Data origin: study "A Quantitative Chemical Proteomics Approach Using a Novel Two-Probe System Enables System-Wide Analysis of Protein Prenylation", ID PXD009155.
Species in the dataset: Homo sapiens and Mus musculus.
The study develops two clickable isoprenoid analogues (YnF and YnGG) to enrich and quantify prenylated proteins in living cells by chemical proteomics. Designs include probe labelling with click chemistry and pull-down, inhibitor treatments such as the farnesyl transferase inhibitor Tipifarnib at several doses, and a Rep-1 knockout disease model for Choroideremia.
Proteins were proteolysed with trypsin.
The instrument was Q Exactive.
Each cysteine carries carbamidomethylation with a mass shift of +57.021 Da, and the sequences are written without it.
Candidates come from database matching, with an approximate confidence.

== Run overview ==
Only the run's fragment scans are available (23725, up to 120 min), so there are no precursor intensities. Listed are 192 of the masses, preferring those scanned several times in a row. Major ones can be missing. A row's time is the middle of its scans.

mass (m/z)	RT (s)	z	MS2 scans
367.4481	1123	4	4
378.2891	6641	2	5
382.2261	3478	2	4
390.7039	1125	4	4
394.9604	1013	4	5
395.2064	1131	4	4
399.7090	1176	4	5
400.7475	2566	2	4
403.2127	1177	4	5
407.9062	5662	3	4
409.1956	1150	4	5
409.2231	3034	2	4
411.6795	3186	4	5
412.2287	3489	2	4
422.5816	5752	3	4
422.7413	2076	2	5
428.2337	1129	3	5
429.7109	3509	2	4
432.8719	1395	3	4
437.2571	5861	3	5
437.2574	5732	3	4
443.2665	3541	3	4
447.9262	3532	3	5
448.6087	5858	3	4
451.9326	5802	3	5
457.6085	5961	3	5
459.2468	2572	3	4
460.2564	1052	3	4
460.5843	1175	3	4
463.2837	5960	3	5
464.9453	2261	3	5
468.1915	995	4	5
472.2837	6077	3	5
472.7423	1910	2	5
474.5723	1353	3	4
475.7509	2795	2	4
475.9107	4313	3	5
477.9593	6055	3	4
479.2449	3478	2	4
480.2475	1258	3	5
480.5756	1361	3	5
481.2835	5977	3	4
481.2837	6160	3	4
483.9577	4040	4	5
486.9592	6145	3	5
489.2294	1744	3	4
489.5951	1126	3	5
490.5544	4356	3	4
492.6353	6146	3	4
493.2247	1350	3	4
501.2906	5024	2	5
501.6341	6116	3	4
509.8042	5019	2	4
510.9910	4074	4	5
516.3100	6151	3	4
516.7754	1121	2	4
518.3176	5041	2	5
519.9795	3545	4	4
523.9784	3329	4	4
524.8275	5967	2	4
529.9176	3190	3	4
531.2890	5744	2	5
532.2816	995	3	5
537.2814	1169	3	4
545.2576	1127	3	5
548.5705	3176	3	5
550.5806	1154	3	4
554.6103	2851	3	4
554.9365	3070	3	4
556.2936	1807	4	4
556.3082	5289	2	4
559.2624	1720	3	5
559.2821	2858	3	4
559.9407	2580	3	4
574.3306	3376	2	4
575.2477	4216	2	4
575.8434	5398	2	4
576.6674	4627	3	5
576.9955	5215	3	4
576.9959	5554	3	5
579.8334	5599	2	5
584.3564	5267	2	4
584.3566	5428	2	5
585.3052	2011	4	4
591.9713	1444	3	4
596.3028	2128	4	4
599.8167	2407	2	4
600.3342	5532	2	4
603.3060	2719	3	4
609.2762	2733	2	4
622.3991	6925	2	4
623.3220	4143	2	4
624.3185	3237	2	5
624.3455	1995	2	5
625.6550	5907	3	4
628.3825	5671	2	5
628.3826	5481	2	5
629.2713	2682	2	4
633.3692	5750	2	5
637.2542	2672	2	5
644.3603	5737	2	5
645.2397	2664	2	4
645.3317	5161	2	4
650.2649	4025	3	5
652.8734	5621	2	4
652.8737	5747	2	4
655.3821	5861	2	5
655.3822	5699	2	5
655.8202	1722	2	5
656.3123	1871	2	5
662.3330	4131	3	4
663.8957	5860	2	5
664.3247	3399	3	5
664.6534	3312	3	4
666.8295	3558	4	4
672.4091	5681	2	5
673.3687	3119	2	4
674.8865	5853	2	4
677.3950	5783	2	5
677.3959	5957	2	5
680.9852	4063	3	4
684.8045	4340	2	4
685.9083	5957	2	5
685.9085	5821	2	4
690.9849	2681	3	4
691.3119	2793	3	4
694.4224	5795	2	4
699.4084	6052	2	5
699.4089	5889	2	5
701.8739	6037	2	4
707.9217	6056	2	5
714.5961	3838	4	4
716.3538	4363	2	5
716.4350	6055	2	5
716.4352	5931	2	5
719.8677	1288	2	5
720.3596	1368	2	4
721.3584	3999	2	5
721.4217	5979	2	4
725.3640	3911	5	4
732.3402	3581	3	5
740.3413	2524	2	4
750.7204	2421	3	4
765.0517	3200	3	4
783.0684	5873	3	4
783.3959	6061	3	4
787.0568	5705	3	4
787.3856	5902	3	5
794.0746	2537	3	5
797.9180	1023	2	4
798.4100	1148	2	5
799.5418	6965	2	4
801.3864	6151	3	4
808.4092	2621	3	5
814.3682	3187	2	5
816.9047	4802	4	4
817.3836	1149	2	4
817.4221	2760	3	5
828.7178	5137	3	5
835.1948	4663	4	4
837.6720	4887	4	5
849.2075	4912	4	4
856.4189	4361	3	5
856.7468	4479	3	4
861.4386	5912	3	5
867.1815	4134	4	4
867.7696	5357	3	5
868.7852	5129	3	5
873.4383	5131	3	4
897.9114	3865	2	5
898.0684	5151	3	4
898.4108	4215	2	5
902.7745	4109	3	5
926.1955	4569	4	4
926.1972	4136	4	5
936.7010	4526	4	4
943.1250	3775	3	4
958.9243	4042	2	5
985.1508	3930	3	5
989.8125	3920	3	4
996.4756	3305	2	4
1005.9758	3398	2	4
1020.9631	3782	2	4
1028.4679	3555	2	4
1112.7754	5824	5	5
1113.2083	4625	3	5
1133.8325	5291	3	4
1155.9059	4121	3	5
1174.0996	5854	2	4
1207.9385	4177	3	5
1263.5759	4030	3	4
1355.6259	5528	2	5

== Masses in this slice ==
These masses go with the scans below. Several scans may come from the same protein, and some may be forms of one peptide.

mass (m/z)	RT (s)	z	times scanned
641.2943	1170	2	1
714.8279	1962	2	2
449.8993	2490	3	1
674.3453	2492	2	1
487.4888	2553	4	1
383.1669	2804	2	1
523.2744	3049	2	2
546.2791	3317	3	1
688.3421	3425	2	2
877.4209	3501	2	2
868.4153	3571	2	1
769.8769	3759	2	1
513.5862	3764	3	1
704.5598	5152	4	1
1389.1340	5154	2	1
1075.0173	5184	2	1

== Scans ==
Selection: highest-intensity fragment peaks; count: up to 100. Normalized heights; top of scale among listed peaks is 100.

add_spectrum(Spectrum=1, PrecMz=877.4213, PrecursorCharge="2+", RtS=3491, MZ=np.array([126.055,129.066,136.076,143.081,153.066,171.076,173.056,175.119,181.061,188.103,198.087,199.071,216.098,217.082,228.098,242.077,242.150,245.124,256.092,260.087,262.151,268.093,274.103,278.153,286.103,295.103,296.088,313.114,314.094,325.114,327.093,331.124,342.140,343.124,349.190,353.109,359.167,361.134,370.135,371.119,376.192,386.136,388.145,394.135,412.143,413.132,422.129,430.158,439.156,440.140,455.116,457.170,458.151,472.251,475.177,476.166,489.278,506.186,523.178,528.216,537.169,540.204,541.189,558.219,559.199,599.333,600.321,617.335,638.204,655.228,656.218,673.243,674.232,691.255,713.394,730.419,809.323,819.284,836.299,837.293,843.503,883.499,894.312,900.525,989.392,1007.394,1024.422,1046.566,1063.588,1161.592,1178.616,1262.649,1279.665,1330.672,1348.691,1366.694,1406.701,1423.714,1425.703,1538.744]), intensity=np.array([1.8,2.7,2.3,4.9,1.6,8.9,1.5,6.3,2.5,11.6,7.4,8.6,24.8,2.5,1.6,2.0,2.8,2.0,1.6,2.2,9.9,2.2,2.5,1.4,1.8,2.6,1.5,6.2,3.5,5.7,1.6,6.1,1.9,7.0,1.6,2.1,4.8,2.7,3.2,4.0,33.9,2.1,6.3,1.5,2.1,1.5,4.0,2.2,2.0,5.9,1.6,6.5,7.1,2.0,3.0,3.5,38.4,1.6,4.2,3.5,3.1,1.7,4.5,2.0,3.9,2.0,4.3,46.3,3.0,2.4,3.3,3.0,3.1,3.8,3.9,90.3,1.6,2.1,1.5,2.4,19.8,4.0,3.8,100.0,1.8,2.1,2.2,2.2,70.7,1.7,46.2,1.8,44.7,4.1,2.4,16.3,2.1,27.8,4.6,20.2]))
Peak assignments: imm. Y (136.076), DG internal (173.056), y1+ (175.119), a2+ (188.103), b2-H2O+ (198.087), b2-NH3+ (199.071), b2+ (216.098), TD internal (217.082), DGS-H2O internal (242.077), LQ internal (242.150), y2-NH3+ (245.124), TDG-H2O internal (256.092), DGS internal (260.087), y2+ (262.151), TDG internal (274.103), b3-H2O+ (313.114), b3-NH3+ (314.094), b3+ (331.124), y3-NH3+ (359.167), TDGS internal (361.134), b4-H2O+ (370.135), b4-NH3+ (371.119), y3+ (376.192), b4+ (388.145), b5-H2O+ (457.170), b5-NH3+ (458.151), y4-NH3+ (472.251), b5+ (475.177), y4+ (489.278), b6-H2O+ (558.219), b6-NH3+ (559.199), y5+ (617.335), b7-H2O+ (673.243), b7-NH3+ (674.232), b7+ (691.255), y6-NH3+ (713.394), y6+ (730.419), b8-H2O+ (836.299), b8-NH3+ (837.293), y7+ (843.503), y8-NH3+ (883.499), b9-NH3+ (894.312), y8+ (900.525), b10-NH3+ (1007.394), b10+ (1024.422), y9-NH3+ (1046.566), y9+ (1063.588), y10-NH3+ (1161.592), y10+ (1178.616), y11+ (1279.665), y12-H2O+ (1348.691), y12+ (1366.694), y13-NH3+ (1406.701), y13+ (1423.714), y14+ (1538.744)
Best hit: NTDGSTDYGILQINSR, probability 99%
From: Lysozyme C (LYZ, P00698, Gallus gallus), a common contaminant

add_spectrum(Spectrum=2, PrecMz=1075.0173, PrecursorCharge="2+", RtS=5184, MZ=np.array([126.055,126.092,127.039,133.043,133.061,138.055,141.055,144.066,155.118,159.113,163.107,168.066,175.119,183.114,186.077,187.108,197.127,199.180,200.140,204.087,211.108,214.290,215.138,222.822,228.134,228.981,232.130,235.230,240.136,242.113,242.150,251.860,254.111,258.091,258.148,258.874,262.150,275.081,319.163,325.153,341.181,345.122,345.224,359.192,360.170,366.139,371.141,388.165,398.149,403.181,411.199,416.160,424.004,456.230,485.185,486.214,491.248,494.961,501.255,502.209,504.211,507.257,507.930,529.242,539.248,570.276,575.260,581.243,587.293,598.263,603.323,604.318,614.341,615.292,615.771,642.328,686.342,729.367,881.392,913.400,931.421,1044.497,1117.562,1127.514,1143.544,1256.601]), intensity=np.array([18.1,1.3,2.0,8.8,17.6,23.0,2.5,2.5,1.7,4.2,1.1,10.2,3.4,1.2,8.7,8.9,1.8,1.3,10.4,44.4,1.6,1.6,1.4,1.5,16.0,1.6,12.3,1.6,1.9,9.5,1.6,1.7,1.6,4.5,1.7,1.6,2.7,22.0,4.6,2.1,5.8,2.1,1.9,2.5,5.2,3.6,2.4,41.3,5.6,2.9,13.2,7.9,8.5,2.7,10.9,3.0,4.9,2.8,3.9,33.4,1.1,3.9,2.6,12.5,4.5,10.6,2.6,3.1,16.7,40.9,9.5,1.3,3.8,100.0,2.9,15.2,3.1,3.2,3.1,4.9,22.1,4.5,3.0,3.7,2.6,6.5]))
Peak assignments: imm. C(cam) (133.043), y1+ (133.061), SV-CO internal (159.113), SV internal (187.108), a2+ (200.140), b2-NH3+ (211.108), IT internal (215.138), b2+ (228.134), y2+ (232.130), PC internal (258.091), CN internal (275.081), y3+ (319.163), PCS internal (345.122), TASV internal (359.192), a3+ (360.170), b3-NH3+ (371.141), b3+ (388.165), LSSD internal (403.181), PCSA internal (416.160), b4-NH3+ (485.185), y5+ (491.248), b4+ (502.209), PCSAL internal (529.242), b5-NH3+ (598.263), b5+ (615.292), PCSALL internal (642.328), b10+ (1143.544), b11+ (1256.601)
Best hit: NLCNIPCSALLSSDITASVN, probability 99%
From: Lysozyme C (LYZ, P00698, Gallus gallus), a common contaminant

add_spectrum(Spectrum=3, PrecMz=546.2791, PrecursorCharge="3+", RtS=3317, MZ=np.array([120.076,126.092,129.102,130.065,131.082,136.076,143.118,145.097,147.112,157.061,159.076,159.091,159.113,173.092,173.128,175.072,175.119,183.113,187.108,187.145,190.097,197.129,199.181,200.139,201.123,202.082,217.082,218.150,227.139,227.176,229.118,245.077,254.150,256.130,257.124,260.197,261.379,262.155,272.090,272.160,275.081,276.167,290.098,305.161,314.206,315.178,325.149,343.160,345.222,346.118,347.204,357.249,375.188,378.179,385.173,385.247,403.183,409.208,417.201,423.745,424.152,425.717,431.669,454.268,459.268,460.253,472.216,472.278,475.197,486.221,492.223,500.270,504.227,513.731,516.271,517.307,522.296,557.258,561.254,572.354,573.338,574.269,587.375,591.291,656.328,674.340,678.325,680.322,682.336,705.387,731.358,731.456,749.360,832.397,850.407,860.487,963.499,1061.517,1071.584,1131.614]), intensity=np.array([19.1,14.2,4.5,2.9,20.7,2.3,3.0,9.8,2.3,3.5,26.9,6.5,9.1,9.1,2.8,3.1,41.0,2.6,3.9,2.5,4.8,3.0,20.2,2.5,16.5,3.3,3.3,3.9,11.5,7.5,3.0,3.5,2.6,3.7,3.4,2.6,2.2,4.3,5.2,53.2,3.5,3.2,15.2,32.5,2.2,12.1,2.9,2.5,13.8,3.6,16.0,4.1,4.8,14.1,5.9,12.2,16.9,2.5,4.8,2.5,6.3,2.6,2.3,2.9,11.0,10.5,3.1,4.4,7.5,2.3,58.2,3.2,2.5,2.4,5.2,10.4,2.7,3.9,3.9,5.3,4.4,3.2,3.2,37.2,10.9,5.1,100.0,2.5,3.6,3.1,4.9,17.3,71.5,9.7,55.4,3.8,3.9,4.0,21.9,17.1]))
Peak assignments: y1-H2O+ (129.102), a2+ (131.082), TA-CO internal (145.097), y1+ (147.112), SS-H2O internal (157.061), b2+ (159.076), SV-CO internal (159.113), TA internal (173.092), SS internal (175.072), SV internal (187.108), LL-CO internal (199.181), y2-H2O+ (200.139), y2-NH3+ (201.123), y2+ (218.150), LL internal (227.176), DI internal (229.118), b3-H2O+ (254.150), SSD-H2O internal (272.090), b3+ (272.160), NC internal (275.081), SSD internal (290.098), LLS internal (314.206), NCA internal (346.118), a4+ (357.249), y7++ (375.188), y3+ (378.179), b4+ (385.247), LSSD internal (403.183), y8-NH3++ (417.201), b5-H2O+ (454.268), b5+ (472.278), y4-NH3+ (475.197), y4+ (492.223), y5-NH3+ (574.269), y5+ (591.291), b7-H2O+ (656.328), b7+ (674.340), y6+ (678.325), y7-H2O+ (731.358), y7+ (749.360), y8-H2O+ (832.397), y8+ (850.407), y9+ (963.499)
Best hit: SALLSSDITASVNCAK, probability 99%
From: Lysozyme C (LYZ, P00698, Gallus gallus), a common contaminant

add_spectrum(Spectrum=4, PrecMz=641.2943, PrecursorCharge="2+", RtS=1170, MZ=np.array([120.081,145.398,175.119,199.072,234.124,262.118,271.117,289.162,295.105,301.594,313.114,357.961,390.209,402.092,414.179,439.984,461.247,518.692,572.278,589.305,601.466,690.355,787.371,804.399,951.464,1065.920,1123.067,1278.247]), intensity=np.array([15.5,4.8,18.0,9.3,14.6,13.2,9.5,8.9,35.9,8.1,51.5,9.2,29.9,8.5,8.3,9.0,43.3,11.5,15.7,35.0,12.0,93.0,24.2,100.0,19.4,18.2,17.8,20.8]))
Peak assignments: imm. F (120.081), y1+ (175.119), b2-H2O+ (199.072), NF-CO internal (234.124), NF internal (262.118), y2+ (289.162), b3-H2O+ (313.114), y3+ (390.209), y4+ (461.247), y5-NH3+ (572.278), y5+ (589.305), y6+ (690.355), y7-NH3+ (787.371), y7+ (804.399), y8+ (951.464)
Best hit: ESNFNTQATNR, probability 99%
From: Lysozyme C (LYZ, P00698, Gallus gallus), a common contaminant

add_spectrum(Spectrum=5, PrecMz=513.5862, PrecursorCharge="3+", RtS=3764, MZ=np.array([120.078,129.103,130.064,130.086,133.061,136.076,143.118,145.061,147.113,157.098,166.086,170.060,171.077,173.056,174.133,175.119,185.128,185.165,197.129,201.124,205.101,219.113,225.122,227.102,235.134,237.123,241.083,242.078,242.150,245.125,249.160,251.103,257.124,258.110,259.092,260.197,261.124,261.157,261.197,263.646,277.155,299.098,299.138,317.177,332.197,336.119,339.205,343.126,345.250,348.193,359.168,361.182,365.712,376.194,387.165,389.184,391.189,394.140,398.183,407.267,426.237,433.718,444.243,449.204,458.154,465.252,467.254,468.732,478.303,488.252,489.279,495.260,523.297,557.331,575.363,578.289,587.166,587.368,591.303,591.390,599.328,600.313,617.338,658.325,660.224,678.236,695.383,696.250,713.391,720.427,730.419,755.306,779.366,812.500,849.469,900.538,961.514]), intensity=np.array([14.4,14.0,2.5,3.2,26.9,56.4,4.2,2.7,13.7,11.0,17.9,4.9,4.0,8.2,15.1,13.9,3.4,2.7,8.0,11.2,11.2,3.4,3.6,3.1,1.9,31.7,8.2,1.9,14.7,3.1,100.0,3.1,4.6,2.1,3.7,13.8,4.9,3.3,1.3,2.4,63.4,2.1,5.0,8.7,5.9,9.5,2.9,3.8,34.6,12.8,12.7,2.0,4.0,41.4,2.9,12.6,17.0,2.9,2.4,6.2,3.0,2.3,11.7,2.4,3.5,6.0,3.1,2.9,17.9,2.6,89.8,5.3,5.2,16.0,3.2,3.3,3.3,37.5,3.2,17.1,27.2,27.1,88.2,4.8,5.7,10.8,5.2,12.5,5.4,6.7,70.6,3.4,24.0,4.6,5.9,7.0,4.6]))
Relative to scan 1, the neutral mass is about 215.09 Da lighter. Shared peaks include that scan's y1+, y3+, y4+, y5+, y6+ and y8+. Moved by the same mass: scan 1's b4+ to 173.056 (b2+ here).
Peak assignments: imm. Y (136.076), a2+ (145.061), b2+ (173.056), y1+ (175.119), b3-H2O+ (242.078), y2-NH3+ (245.125), DYG internal (336.119), b4-H2O+ (343.126), y3-NH3+ (359.168), y6++ (365.712), y3+ (376.194), DYGI internal (449.204), b5-H2O+ (458.154), y4+ (489.279), y9-H2O++ (523.297), y5-H2O+ (599.328), y5-NH3+ (600.313), y5+ (617.338), b7-H2O+ (678.236), b7+ (696.250), y6-NH3+ (713.391), y6+ (730.419), y8+ (900.538)
Best hit: DGSTDYGILQINSR, probability 99%
From: Lysozyme C (LYZ, P00698, Gallus gallus), a common contaminant

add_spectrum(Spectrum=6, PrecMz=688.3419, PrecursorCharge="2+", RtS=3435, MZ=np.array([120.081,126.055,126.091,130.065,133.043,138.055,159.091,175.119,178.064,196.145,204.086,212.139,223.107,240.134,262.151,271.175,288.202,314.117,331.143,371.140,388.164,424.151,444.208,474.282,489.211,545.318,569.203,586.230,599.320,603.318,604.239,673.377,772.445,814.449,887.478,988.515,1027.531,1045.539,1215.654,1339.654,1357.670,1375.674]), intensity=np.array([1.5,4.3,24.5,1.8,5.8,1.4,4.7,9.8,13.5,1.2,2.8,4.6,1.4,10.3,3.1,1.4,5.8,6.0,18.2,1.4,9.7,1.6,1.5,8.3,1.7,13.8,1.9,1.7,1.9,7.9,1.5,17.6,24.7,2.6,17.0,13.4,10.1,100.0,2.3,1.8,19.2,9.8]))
Peak assignments: imm. K(ac)-NH3 (126.091), a1+ (133.043), imm. W (159.091), y1+ (175.119), y2-NH3+ (271.175), y2+ (288.202), b2-NH3+ (314.117), b2+ (331.143), b3-NH3+ (371.140), b3+ (388.164), K[Acetyl]GTD internal (444.208), y3+ (474.282), b4+ (489.211), y4+ (545.318), b5-H2O+ (586.230), y10-H2O++ (599.320), b5+ (604.239), y5+ (673.377), y6+ (772.445), y7+ (887.478), y8+ (988.515), y9-H2O+ (1027.531), y9+ (1045.539), y10+ (1215.654), precursor+ (1375.674)
Best hit: CK[Acetyl]GTDVQAWIR, probability 90%
From: Lysozyme C (LYZ, P00698, Gallus gallus), a common contaminant

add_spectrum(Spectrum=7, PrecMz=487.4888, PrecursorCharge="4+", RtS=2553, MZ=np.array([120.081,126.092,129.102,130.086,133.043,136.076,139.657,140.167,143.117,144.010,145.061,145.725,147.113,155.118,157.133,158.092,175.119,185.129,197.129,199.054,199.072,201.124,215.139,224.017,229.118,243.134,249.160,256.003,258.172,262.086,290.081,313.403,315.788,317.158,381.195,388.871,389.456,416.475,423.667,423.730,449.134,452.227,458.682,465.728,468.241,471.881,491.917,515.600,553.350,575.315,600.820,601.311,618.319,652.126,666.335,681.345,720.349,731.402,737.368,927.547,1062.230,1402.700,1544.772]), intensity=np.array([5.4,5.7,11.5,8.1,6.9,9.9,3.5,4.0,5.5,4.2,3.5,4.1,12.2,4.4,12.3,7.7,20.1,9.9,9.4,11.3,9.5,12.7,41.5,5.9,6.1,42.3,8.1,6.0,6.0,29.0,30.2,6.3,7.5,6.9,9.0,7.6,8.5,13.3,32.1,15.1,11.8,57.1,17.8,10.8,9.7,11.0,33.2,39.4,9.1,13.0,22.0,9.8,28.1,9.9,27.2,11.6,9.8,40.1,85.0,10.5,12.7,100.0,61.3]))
Peak assignments: imm. K(ac)-NH3 (126.092), a1+ (133.043), imm. Y (136.076), imm. K(ac) (143.117), LA-CO internal (157.133), y1-NH3+ (158.092), y1+ (175.119), LA internal (185.129), LD-CO internal (201.124), EL-CO internal (215.139), LD internal (229.118), EL internal (243.134), a2+ (262.086), b2+ (290.081), y3+ (452.227), y11+++ (468.241), y12+++ (491.917), y13+++ (515.600), y9++ (600.820), y10++ (666.335), y6+ (737.368), y11+ (1402.700), y13+ (1544.772)
Best hit: CELAAAMK[Acetyl]RHGLDNYR, probability 55%
From: Lysozyme C (LYZ, P00698, Gallus gallus), a common contaminant, if the peptide is right

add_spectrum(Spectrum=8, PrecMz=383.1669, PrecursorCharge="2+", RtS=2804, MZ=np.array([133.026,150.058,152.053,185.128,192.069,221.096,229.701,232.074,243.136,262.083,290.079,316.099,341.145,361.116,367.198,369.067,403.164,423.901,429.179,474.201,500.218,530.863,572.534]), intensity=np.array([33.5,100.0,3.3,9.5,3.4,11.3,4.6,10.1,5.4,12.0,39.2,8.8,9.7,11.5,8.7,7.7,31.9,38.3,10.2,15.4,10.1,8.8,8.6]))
Peak assignments: y1+ (150.058), LA internal (185.128), y2+ (221.096), a2+ (262.083), b2+ (290.079), b3+ (403.164), b4+ (474.201)
Best hit: CELAAAM, probability 98%
From: Lysozyme C (LYZ, P00698, Gallus gallus), a common contaminant

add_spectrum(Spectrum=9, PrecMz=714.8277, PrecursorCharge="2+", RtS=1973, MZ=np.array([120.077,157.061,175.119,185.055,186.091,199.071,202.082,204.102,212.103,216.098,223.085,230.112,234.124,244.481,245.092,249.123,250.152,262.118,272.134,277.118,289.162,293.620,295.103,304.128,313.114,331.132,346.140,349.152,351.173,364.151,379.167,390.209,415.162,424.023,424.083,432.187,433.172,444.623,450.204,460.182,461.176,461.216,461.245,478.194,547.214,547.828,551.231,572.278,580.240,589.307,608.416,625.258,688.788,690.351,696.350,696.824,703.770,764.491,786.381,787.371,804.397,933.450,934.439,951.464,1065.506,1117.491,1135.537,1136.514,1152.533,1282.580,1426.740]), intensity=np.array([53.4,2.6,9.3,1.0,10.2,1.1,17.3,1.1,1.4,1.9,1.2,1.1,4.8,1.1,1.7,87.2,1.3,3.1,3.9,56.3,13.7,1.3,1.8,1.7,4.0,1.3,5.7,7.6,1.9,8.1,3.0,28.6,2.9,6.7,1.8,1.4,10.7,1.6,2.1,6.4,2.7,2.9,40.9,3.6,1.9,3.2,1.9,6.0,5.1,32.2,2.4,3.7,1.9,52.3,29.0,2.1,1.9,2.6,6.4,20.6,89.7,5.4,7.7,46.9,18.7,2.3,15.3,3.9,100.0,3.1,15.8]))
Relative to scan 4, this peptide measures about 147.07 Da heavier. Shared peaks include scan 4's y1+, y2+, y3+, y4+, y5+, y6+, y7+ and y8+.
Peak assignments: y1+ (175.119), SN internal (202.082), TQ-H2O internal (212.103), NT internal (216.098), TQ internal (230.112), NF-CO internal (234.124), a2+ (249.123), NF internal (262.118), y2-NH3+ (272.134), b2+ (277.118), y2+ (289.162), b3-H2O+ (346.140), SNF internal (349.152), b3+ (364.151), y3+ (390.209), b4-H2O+ (460.182), y4+ (461.245), b4+ (478.194), y5-NH3+ (572.278), y5+ (589.307), b5+ (625.258), y6+ (690.351), y7-H2O+ (786.381), y7-NH3+ (787.371), y7+ (804.397), y8-H2O+ (933.450), y8-NH3+ (934.439), y8+ (951.464), y9+ (1065.506), y10+ (1152.533)
Best hit: FESNFNTQATNR, probability 99%
From: Lysozyme C (LYZ, P00698, Gallus gallus), a common contaminant

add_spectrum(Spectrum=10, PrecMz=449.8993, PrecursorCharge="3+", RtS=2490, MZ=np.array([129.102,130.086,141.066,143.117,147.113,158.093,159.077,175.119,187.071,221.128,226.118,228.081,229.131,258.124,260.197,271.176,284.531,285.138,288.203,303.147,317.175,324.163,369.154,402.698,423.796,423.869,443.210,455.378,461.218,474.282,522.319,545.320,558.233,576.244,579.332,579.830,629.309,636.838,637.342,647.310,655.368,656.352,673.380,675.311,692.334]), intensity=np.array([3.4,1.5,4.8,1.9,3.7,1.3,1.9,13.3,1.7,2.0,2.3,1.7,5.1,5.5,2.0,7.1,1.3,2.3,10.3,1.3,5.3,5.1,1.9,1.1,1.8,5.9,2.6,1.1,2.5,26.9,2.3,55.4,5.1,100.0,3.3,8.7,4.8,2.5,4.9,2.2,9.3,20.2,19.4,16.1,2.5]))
Relative to scan 6, this peptide measures about 27.99 Da lighter. Shared peaks include scan 6's y1+, y2+, y3+, y4+ and y5+. Moved by the same mass: scan 6's b2+ to 303.147, b4+ to 461.218, b5+ to 576.244.
Peak assignments: GT-H2O internal (141.066), y1-NH3+ (158.093), GT internal (159.077), y1+ (175.119), y3-NH3++ (229.131), AW internal (258.124), y2-NH3+ (271.176), b2-H2O+ (285.138), y2+ (288.203), b2+ (303.147), b4-H2O+ (443.210), b4+ (461.218), y3+ (474.282), y4+ (545.320), b5-H2O+ (558.233), b5+ (576.244), y5-NH3+ (656.352), y5+ (673.380), b6+ (675.311)
Best hit: CK[Methyl]GTDVQAWIR, probability 90%
From: Lysozyme C (LYZ, P00698, Gallus gallus), a common contaminant

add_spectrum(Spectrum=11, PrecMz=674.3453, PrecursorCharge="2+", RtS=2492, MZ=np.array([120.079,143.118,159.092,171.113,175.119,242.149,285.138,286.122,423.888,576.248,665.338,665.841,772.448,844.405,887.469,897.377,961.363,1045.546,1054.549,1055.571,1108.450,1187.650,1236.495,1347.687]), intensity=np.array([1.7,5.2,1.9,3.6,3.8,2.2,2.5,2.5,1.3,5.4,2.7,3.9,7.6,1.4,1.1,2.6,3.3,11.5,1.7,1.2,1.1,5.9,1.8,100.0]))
Compared with scan 6, the neutral mass is about 27.99 Da lighter. The peaks in common include that scan's y1+, y6+, y7+ and y9+. Moved by the same mass: that scan's b5+ to 576.248, y10+ to 1187.650.
Peak assignments: imm. W (159.092), y1+ (175.119), b2-H2O+ (285.138), b2-NH3+ (286.122), b5+ (576.248), precursor-H2O++ (665.338), precursor-NH3++ (665.841), y6+ (772.448), y7+ (887.469), y9+ (1045.546), y10+ (1187.650), precursor+ (1347.687)
Best hit: CK[Methyl]GTDVQAWIR, probability 90%
From: Lysozyme C (LYZ, P00698, Gallus gallus), a common contaminant

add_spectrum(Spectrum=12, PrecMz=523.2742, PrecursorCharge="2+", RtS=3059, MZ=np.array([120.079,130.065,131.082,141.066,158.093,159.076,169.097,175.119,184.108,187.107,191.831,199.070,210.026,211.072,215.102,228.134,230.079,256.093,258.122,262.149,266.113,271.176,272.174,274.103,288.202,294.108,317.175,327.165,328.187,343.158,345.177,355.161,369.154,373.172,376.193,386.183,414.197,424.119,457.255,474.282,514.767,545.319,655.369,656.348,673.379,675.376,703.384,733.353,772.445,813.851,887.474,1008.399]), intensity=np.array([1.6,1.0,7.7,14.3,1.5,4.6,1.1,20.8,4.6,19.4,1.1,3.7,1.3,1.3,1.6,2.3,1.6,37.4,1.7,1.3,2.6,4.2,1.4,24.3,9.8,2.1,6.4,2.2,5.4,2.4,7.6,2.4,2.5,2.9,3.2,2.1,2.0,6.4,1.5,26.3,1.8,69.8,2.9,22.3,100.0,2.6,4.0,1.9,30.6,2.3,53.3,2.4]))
Compared with scan 11, this peptide measures about 302.14 Da lighter. Shared peaks include scan 11's y1+, y6+ and y7+. Moved by the same mass: scan 11's b5+ to 274.103 (b3+ here).
Peak assignments: a2+ (131.082), b2-H2O+ (141.066), y1-NH3+ (158.093), b2+ (159.076), y1+ (175.119), DV-CO internal (187.107), DV internal (215.102), VQ internal (228.134), b3-H2O+ (256.093), AW internal (258.122), y2-NH3+ (271.176), b3+ (274.103), y2+ (288.202), DVQ internal (343.158), a4+ (345.177), b4-H2O+ (355.161), b4+ (373.172), QAW internal (386.183), DVQA internal (414.197), y3-NH3+ (457.255), y3+ (474.282), precursor-NH3++ (514.767), y4+ (545.319), y5-NH3+ (656.348), y5+ (673.379), y6+ (772.445), y7+ (887.474)
Best hit: GTDVQAWIR, probability 99%
From: Lysozyme C (LYZ, P00698, Gallus gallus), a common contaminant

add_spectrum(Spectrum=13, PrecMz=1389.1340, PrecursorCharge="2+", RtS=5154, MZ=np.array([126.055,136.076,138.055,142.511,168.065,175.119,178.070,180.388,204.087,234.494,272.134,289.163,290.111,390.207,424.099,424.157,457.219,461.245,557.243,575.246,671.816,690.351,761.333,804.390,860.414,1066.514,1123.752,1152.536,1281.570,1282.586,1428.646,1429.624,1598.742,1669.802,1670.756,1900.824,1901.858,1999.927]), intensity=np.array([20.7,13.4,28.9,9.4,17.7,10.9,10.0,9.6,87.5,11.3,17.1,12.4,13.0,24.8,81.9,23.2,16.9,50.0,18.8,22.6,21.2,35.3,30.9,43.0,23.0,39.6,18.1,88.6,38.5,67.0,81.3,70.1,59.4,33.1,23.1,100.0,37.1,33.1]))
Compared with scan 9, the neutral mass is about 1348.61 Da heavier. Recurring here: that scan's y1+, y2+, y3+, y4+, y6+, y7+ and y10+.
Peak assignments: imm. Y (136.076), y1+ (175.119), y2-NH3+ (272.134), y2+ (289.163), b3-H2O+ (290.111), y3+ (390.207), GNWV internal (457.219), y4+ (461.245), b6-NH3+ (575.246), y6+ (690.351), b7-NH3+ (761.333), y7+ (804.390), y10+ (1152.536), y11+ (1281.570), y12+ (1428.646), y13+ (1598.742), y14+ (1669.802), y16+ (1900.824), y17+ (1999.927)
Best hit: GYSLGNWVCAAK[Acetyl]FESNFNTQATNR, probability 90%
From: Lysozyme C (LYZ, P00698, Gallus gallus), a common contaminant

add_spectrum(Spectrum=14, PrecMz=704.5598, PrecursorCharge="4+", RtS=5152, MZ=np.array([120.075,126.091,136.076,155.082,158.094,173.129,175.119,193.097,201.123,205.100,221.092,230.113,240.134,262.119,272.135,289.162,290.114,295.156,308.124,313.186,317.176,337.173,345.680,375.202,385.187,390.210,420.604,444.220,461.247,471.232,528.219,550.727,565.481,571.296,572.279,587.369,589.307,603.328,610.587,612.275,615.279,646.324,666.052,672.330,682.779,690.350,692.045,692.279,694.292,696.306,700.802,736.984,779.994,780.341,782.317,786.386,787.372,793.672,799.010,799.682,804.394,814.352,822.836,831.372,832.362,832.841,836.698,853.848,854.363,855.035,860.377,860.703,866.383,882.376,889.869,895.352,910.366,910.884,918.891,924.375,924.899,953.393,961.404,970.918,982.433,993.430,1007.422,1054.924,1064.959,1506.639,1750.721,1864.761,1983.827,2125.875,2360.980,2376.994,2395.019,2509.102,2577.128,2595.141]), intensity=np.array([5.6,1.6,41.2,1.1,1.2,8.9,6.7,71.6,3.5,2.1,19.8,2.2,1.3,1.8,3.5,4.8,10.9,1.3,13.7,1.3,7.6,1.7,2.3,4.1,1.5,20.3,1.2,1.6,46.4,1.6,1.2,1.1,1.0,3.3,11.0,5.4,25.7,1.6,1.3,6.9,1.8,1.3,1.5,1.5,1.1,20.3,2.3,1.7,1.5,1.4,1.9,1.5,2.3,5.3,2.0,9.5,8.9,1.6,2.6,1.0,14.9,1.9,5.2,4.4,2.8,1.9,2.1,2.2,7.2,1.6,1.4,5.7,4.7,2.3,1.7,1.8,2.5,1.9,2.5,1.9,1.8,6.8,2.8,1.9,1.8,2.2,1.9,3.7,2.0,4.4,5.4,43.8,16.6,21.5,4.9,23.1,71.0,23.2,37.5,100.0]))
Peak assignments: no assignments
Best hit: unidentified

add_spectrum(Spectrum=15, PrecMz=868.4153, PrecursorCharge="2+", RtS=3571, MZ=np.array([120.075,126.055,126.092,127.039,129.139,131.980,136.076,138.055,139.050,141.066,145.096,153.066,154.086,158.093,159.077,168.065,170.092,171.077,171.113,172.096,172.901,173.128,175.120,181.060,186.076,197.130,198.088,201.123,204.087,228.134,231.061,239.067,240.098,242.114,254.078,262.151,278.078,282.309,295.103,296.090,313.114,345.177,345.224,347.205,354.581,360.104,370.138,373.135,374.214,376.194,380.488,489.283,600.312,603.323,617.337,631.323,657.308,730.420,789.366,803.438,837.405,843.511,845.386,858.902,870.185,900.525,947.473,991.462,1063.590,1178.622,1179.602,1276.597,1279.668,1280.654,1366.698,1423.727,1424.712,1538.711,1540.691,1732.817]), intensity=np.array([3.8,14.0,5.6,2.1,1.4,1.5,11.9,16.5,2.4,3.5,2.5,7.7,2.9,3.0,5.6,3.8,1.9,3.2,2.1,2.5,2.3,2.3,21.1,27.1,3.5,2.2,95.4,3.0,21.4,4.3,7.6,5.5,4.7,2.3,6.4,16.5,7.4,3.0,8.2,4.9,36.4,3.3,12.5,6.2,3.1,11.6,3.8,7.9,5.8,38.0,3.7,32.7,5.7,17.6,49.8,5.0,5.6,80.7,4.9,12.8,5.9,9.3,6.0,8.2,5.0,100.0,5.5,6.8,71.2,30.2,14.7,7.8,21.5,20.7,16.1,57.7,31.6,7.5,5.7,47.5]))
Against scan 1, this peptide measures about 18.01 Da lighter. Shared peaks include scan 1's y6+, y7+, y8+, y9+, y10+, y11+, y12+ and y13+. Shifted by that mass: scan 1's b2+ to 198.088, b3+ to 313.114, b4+ to 370.138.
Peak assignments: imm. Y (136.076), y1-NH3+ (158.093), a2+ (170.092), GI internal (171.113), y1+ (175.120), b2-NH3+ (181.060), b2+ (198.088), IN internal (228.134), y2+ (262.151), b3-H2O+ (295.103), b3-NH3+ (296.090), b3+ (313.114), b4+ (370.138), y3+ (376.194), y4+ (489.283), y5-NH3+ (600.312), y5+ (617.337), y6+ (730.420), y7+ (843.511), y8+ (900.525), y9+ (1063.590), y10+ (1178.622), y11+ (1279.668), y12+ (1366.698), y13+ (1423.727)
Best hit: NT[Dehydrated]DGSTDYGILQINSR, probability 85%
From: Lysozyme C (LYZ, P00698, Gallus gallus), a common contaminant

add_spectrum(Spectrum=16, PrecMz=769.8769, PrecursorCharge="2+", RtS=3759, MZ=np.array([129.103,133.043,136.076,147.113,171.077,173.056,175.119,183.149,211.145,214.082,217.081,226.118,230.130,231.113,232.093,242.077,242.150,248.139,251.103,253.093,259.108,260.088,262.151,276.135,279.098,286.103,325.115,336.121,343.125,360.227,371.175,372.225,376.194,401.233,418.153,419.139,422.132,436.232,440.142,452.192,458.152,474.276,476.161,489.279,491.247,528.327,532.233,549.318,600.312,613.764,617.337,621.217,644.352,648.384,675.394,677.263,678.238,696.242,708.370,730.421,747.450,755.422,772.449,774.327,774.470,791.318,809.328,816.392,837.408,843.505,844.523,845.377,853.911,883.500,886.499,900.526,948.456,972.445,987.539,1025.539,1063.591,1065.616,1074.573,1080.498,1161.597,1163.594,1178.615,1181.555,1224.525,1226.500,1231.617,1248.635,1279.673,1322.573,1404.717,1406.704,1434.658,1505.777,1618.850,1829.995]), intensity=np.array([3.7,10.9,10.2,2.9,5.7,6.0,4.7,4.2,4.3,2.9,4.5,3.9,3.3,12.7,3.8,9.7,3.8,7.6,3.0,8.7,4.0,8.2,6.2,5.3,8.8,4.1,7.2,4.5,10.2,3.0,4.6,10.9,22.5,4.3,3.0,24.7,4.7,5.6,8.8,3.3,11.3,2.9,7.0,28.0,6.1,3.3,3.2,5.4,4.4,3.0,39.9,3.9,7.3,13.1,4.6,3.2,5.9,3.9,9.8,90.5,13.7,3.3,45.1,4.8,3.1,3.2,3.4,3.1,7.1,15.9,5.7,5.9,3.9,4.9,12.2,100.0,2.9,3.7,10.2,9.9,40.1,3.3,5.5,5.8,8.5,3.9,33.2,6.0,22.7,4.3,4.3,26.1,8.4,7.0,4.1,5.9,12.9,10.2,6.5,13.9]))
Same neutral mass as scan 5, at another charge and at about the same time. Recurring here: that scan's b2+, b7+, y1+, y3+, y4+, y5+, y6+ and y8+.
Peak assignments: imm. Y (136.076), b2+ (173.056), y1+ (175.119), TD internal (217.081), a3+ (232.093), b3-H2O+ (242.077), LQ internal (242.150), DY-CO internal (251.103), b3+ (260.088), y2+ (262.151), DY internal (279.098), DYG internal (336.121), b4-H2O+ (343.125), y3+ (376.194), b5-H2O+ (458.152), b5+ (476.161), y4+ (489.279), y5-NH3+ (600.312), y5+ (617.337), b6-H2O+ (621.217), b7-H2O+ (678.238), b7+ (696.242), y6+ (730.421), b8-H2O+ (791.318), b8+ (809.328), y7+ (843.505), y8-NH3+ (883.500), y8+ (900.526), y9+ (1063.591), y10-NH3+ (1161.597), y10+ (1178.615), y11+ (1279.673), y13-NH3+ (1406.704)
Best hit: DGSTDYGILQINSR, probability 99%
From: Lysozyme C (LYZ, P00698, Gallus gallus), a common contaminant

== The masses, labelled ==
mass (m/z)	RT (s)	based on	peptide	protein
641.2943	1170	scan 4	ESNFNTQATNR	LYZ of Gallus gallus, a contaminant
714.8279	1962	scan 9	FESNFNTQATNR	LYZ of Gallus gallus, a contaminant
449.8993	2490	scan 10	CK[Methyl]GTDVQAWIR	LYZ of Gallus gallus, a contaminant
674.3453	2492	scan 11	CK[Methyl]GTDVQAWIR	LYZ of Gallus gallus, a contaminant
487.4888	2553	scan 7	CELAAAMK[Acetyl]RHGLDNYR (uncertain)	LYZ of Gallus gallus, a contaminant, if the peptide is right
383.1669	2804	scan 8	CELAAAM	LYZ of Gallus gallus, a contaminant
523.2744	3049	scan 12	GTDVQAWIR	LYZ of Gallus gallus, a contaminant
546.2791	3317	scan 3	SALLSSDITASVNCAK	LYZ of Gallus gallus, a contaminant
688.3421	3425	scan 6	CK[Acetyl]GTDVQAWIR	LYZ of Gallus gallus, a contaminant
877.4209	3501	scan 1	NTDGSTDYGILQINSR	LYZ of Gallus gallus, a contaminant
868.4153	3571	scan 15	NT[Dehydrated]DGSTDYGILQINSR	LYZ of Gallus gallus, a contaminant
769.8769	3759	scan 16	DGSTDYGILQINSR	LYZ of Gallus gallus, a contaminant
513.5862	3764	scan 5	DGSTDYGILQINSR	LYZ of Gallus gallus, a contaminant
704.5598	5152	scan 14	not assigned	-
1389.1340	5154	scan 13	GYSLGNWVCAAK[Acetyl]FESNFNTQATNR	LYZ of Gallus gallus, a contaminant
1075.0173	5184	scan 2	NLCNIPCSALLSSDITASVN	LYZ of Gallus gallus, a contaminant

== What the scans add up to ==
- Scans 1, 2, 3, 4, 5, 6, 8, 9, 10, 11, 12, 13, 15 and 16: 10 peptides of Lysozyme C (LYZ, P00698, Gallus gallus), a common contaminant. These scans cover residues 24-30, 40-79, 92-114 and 133-143 of its 147 residues. Scan 7 may belong here too.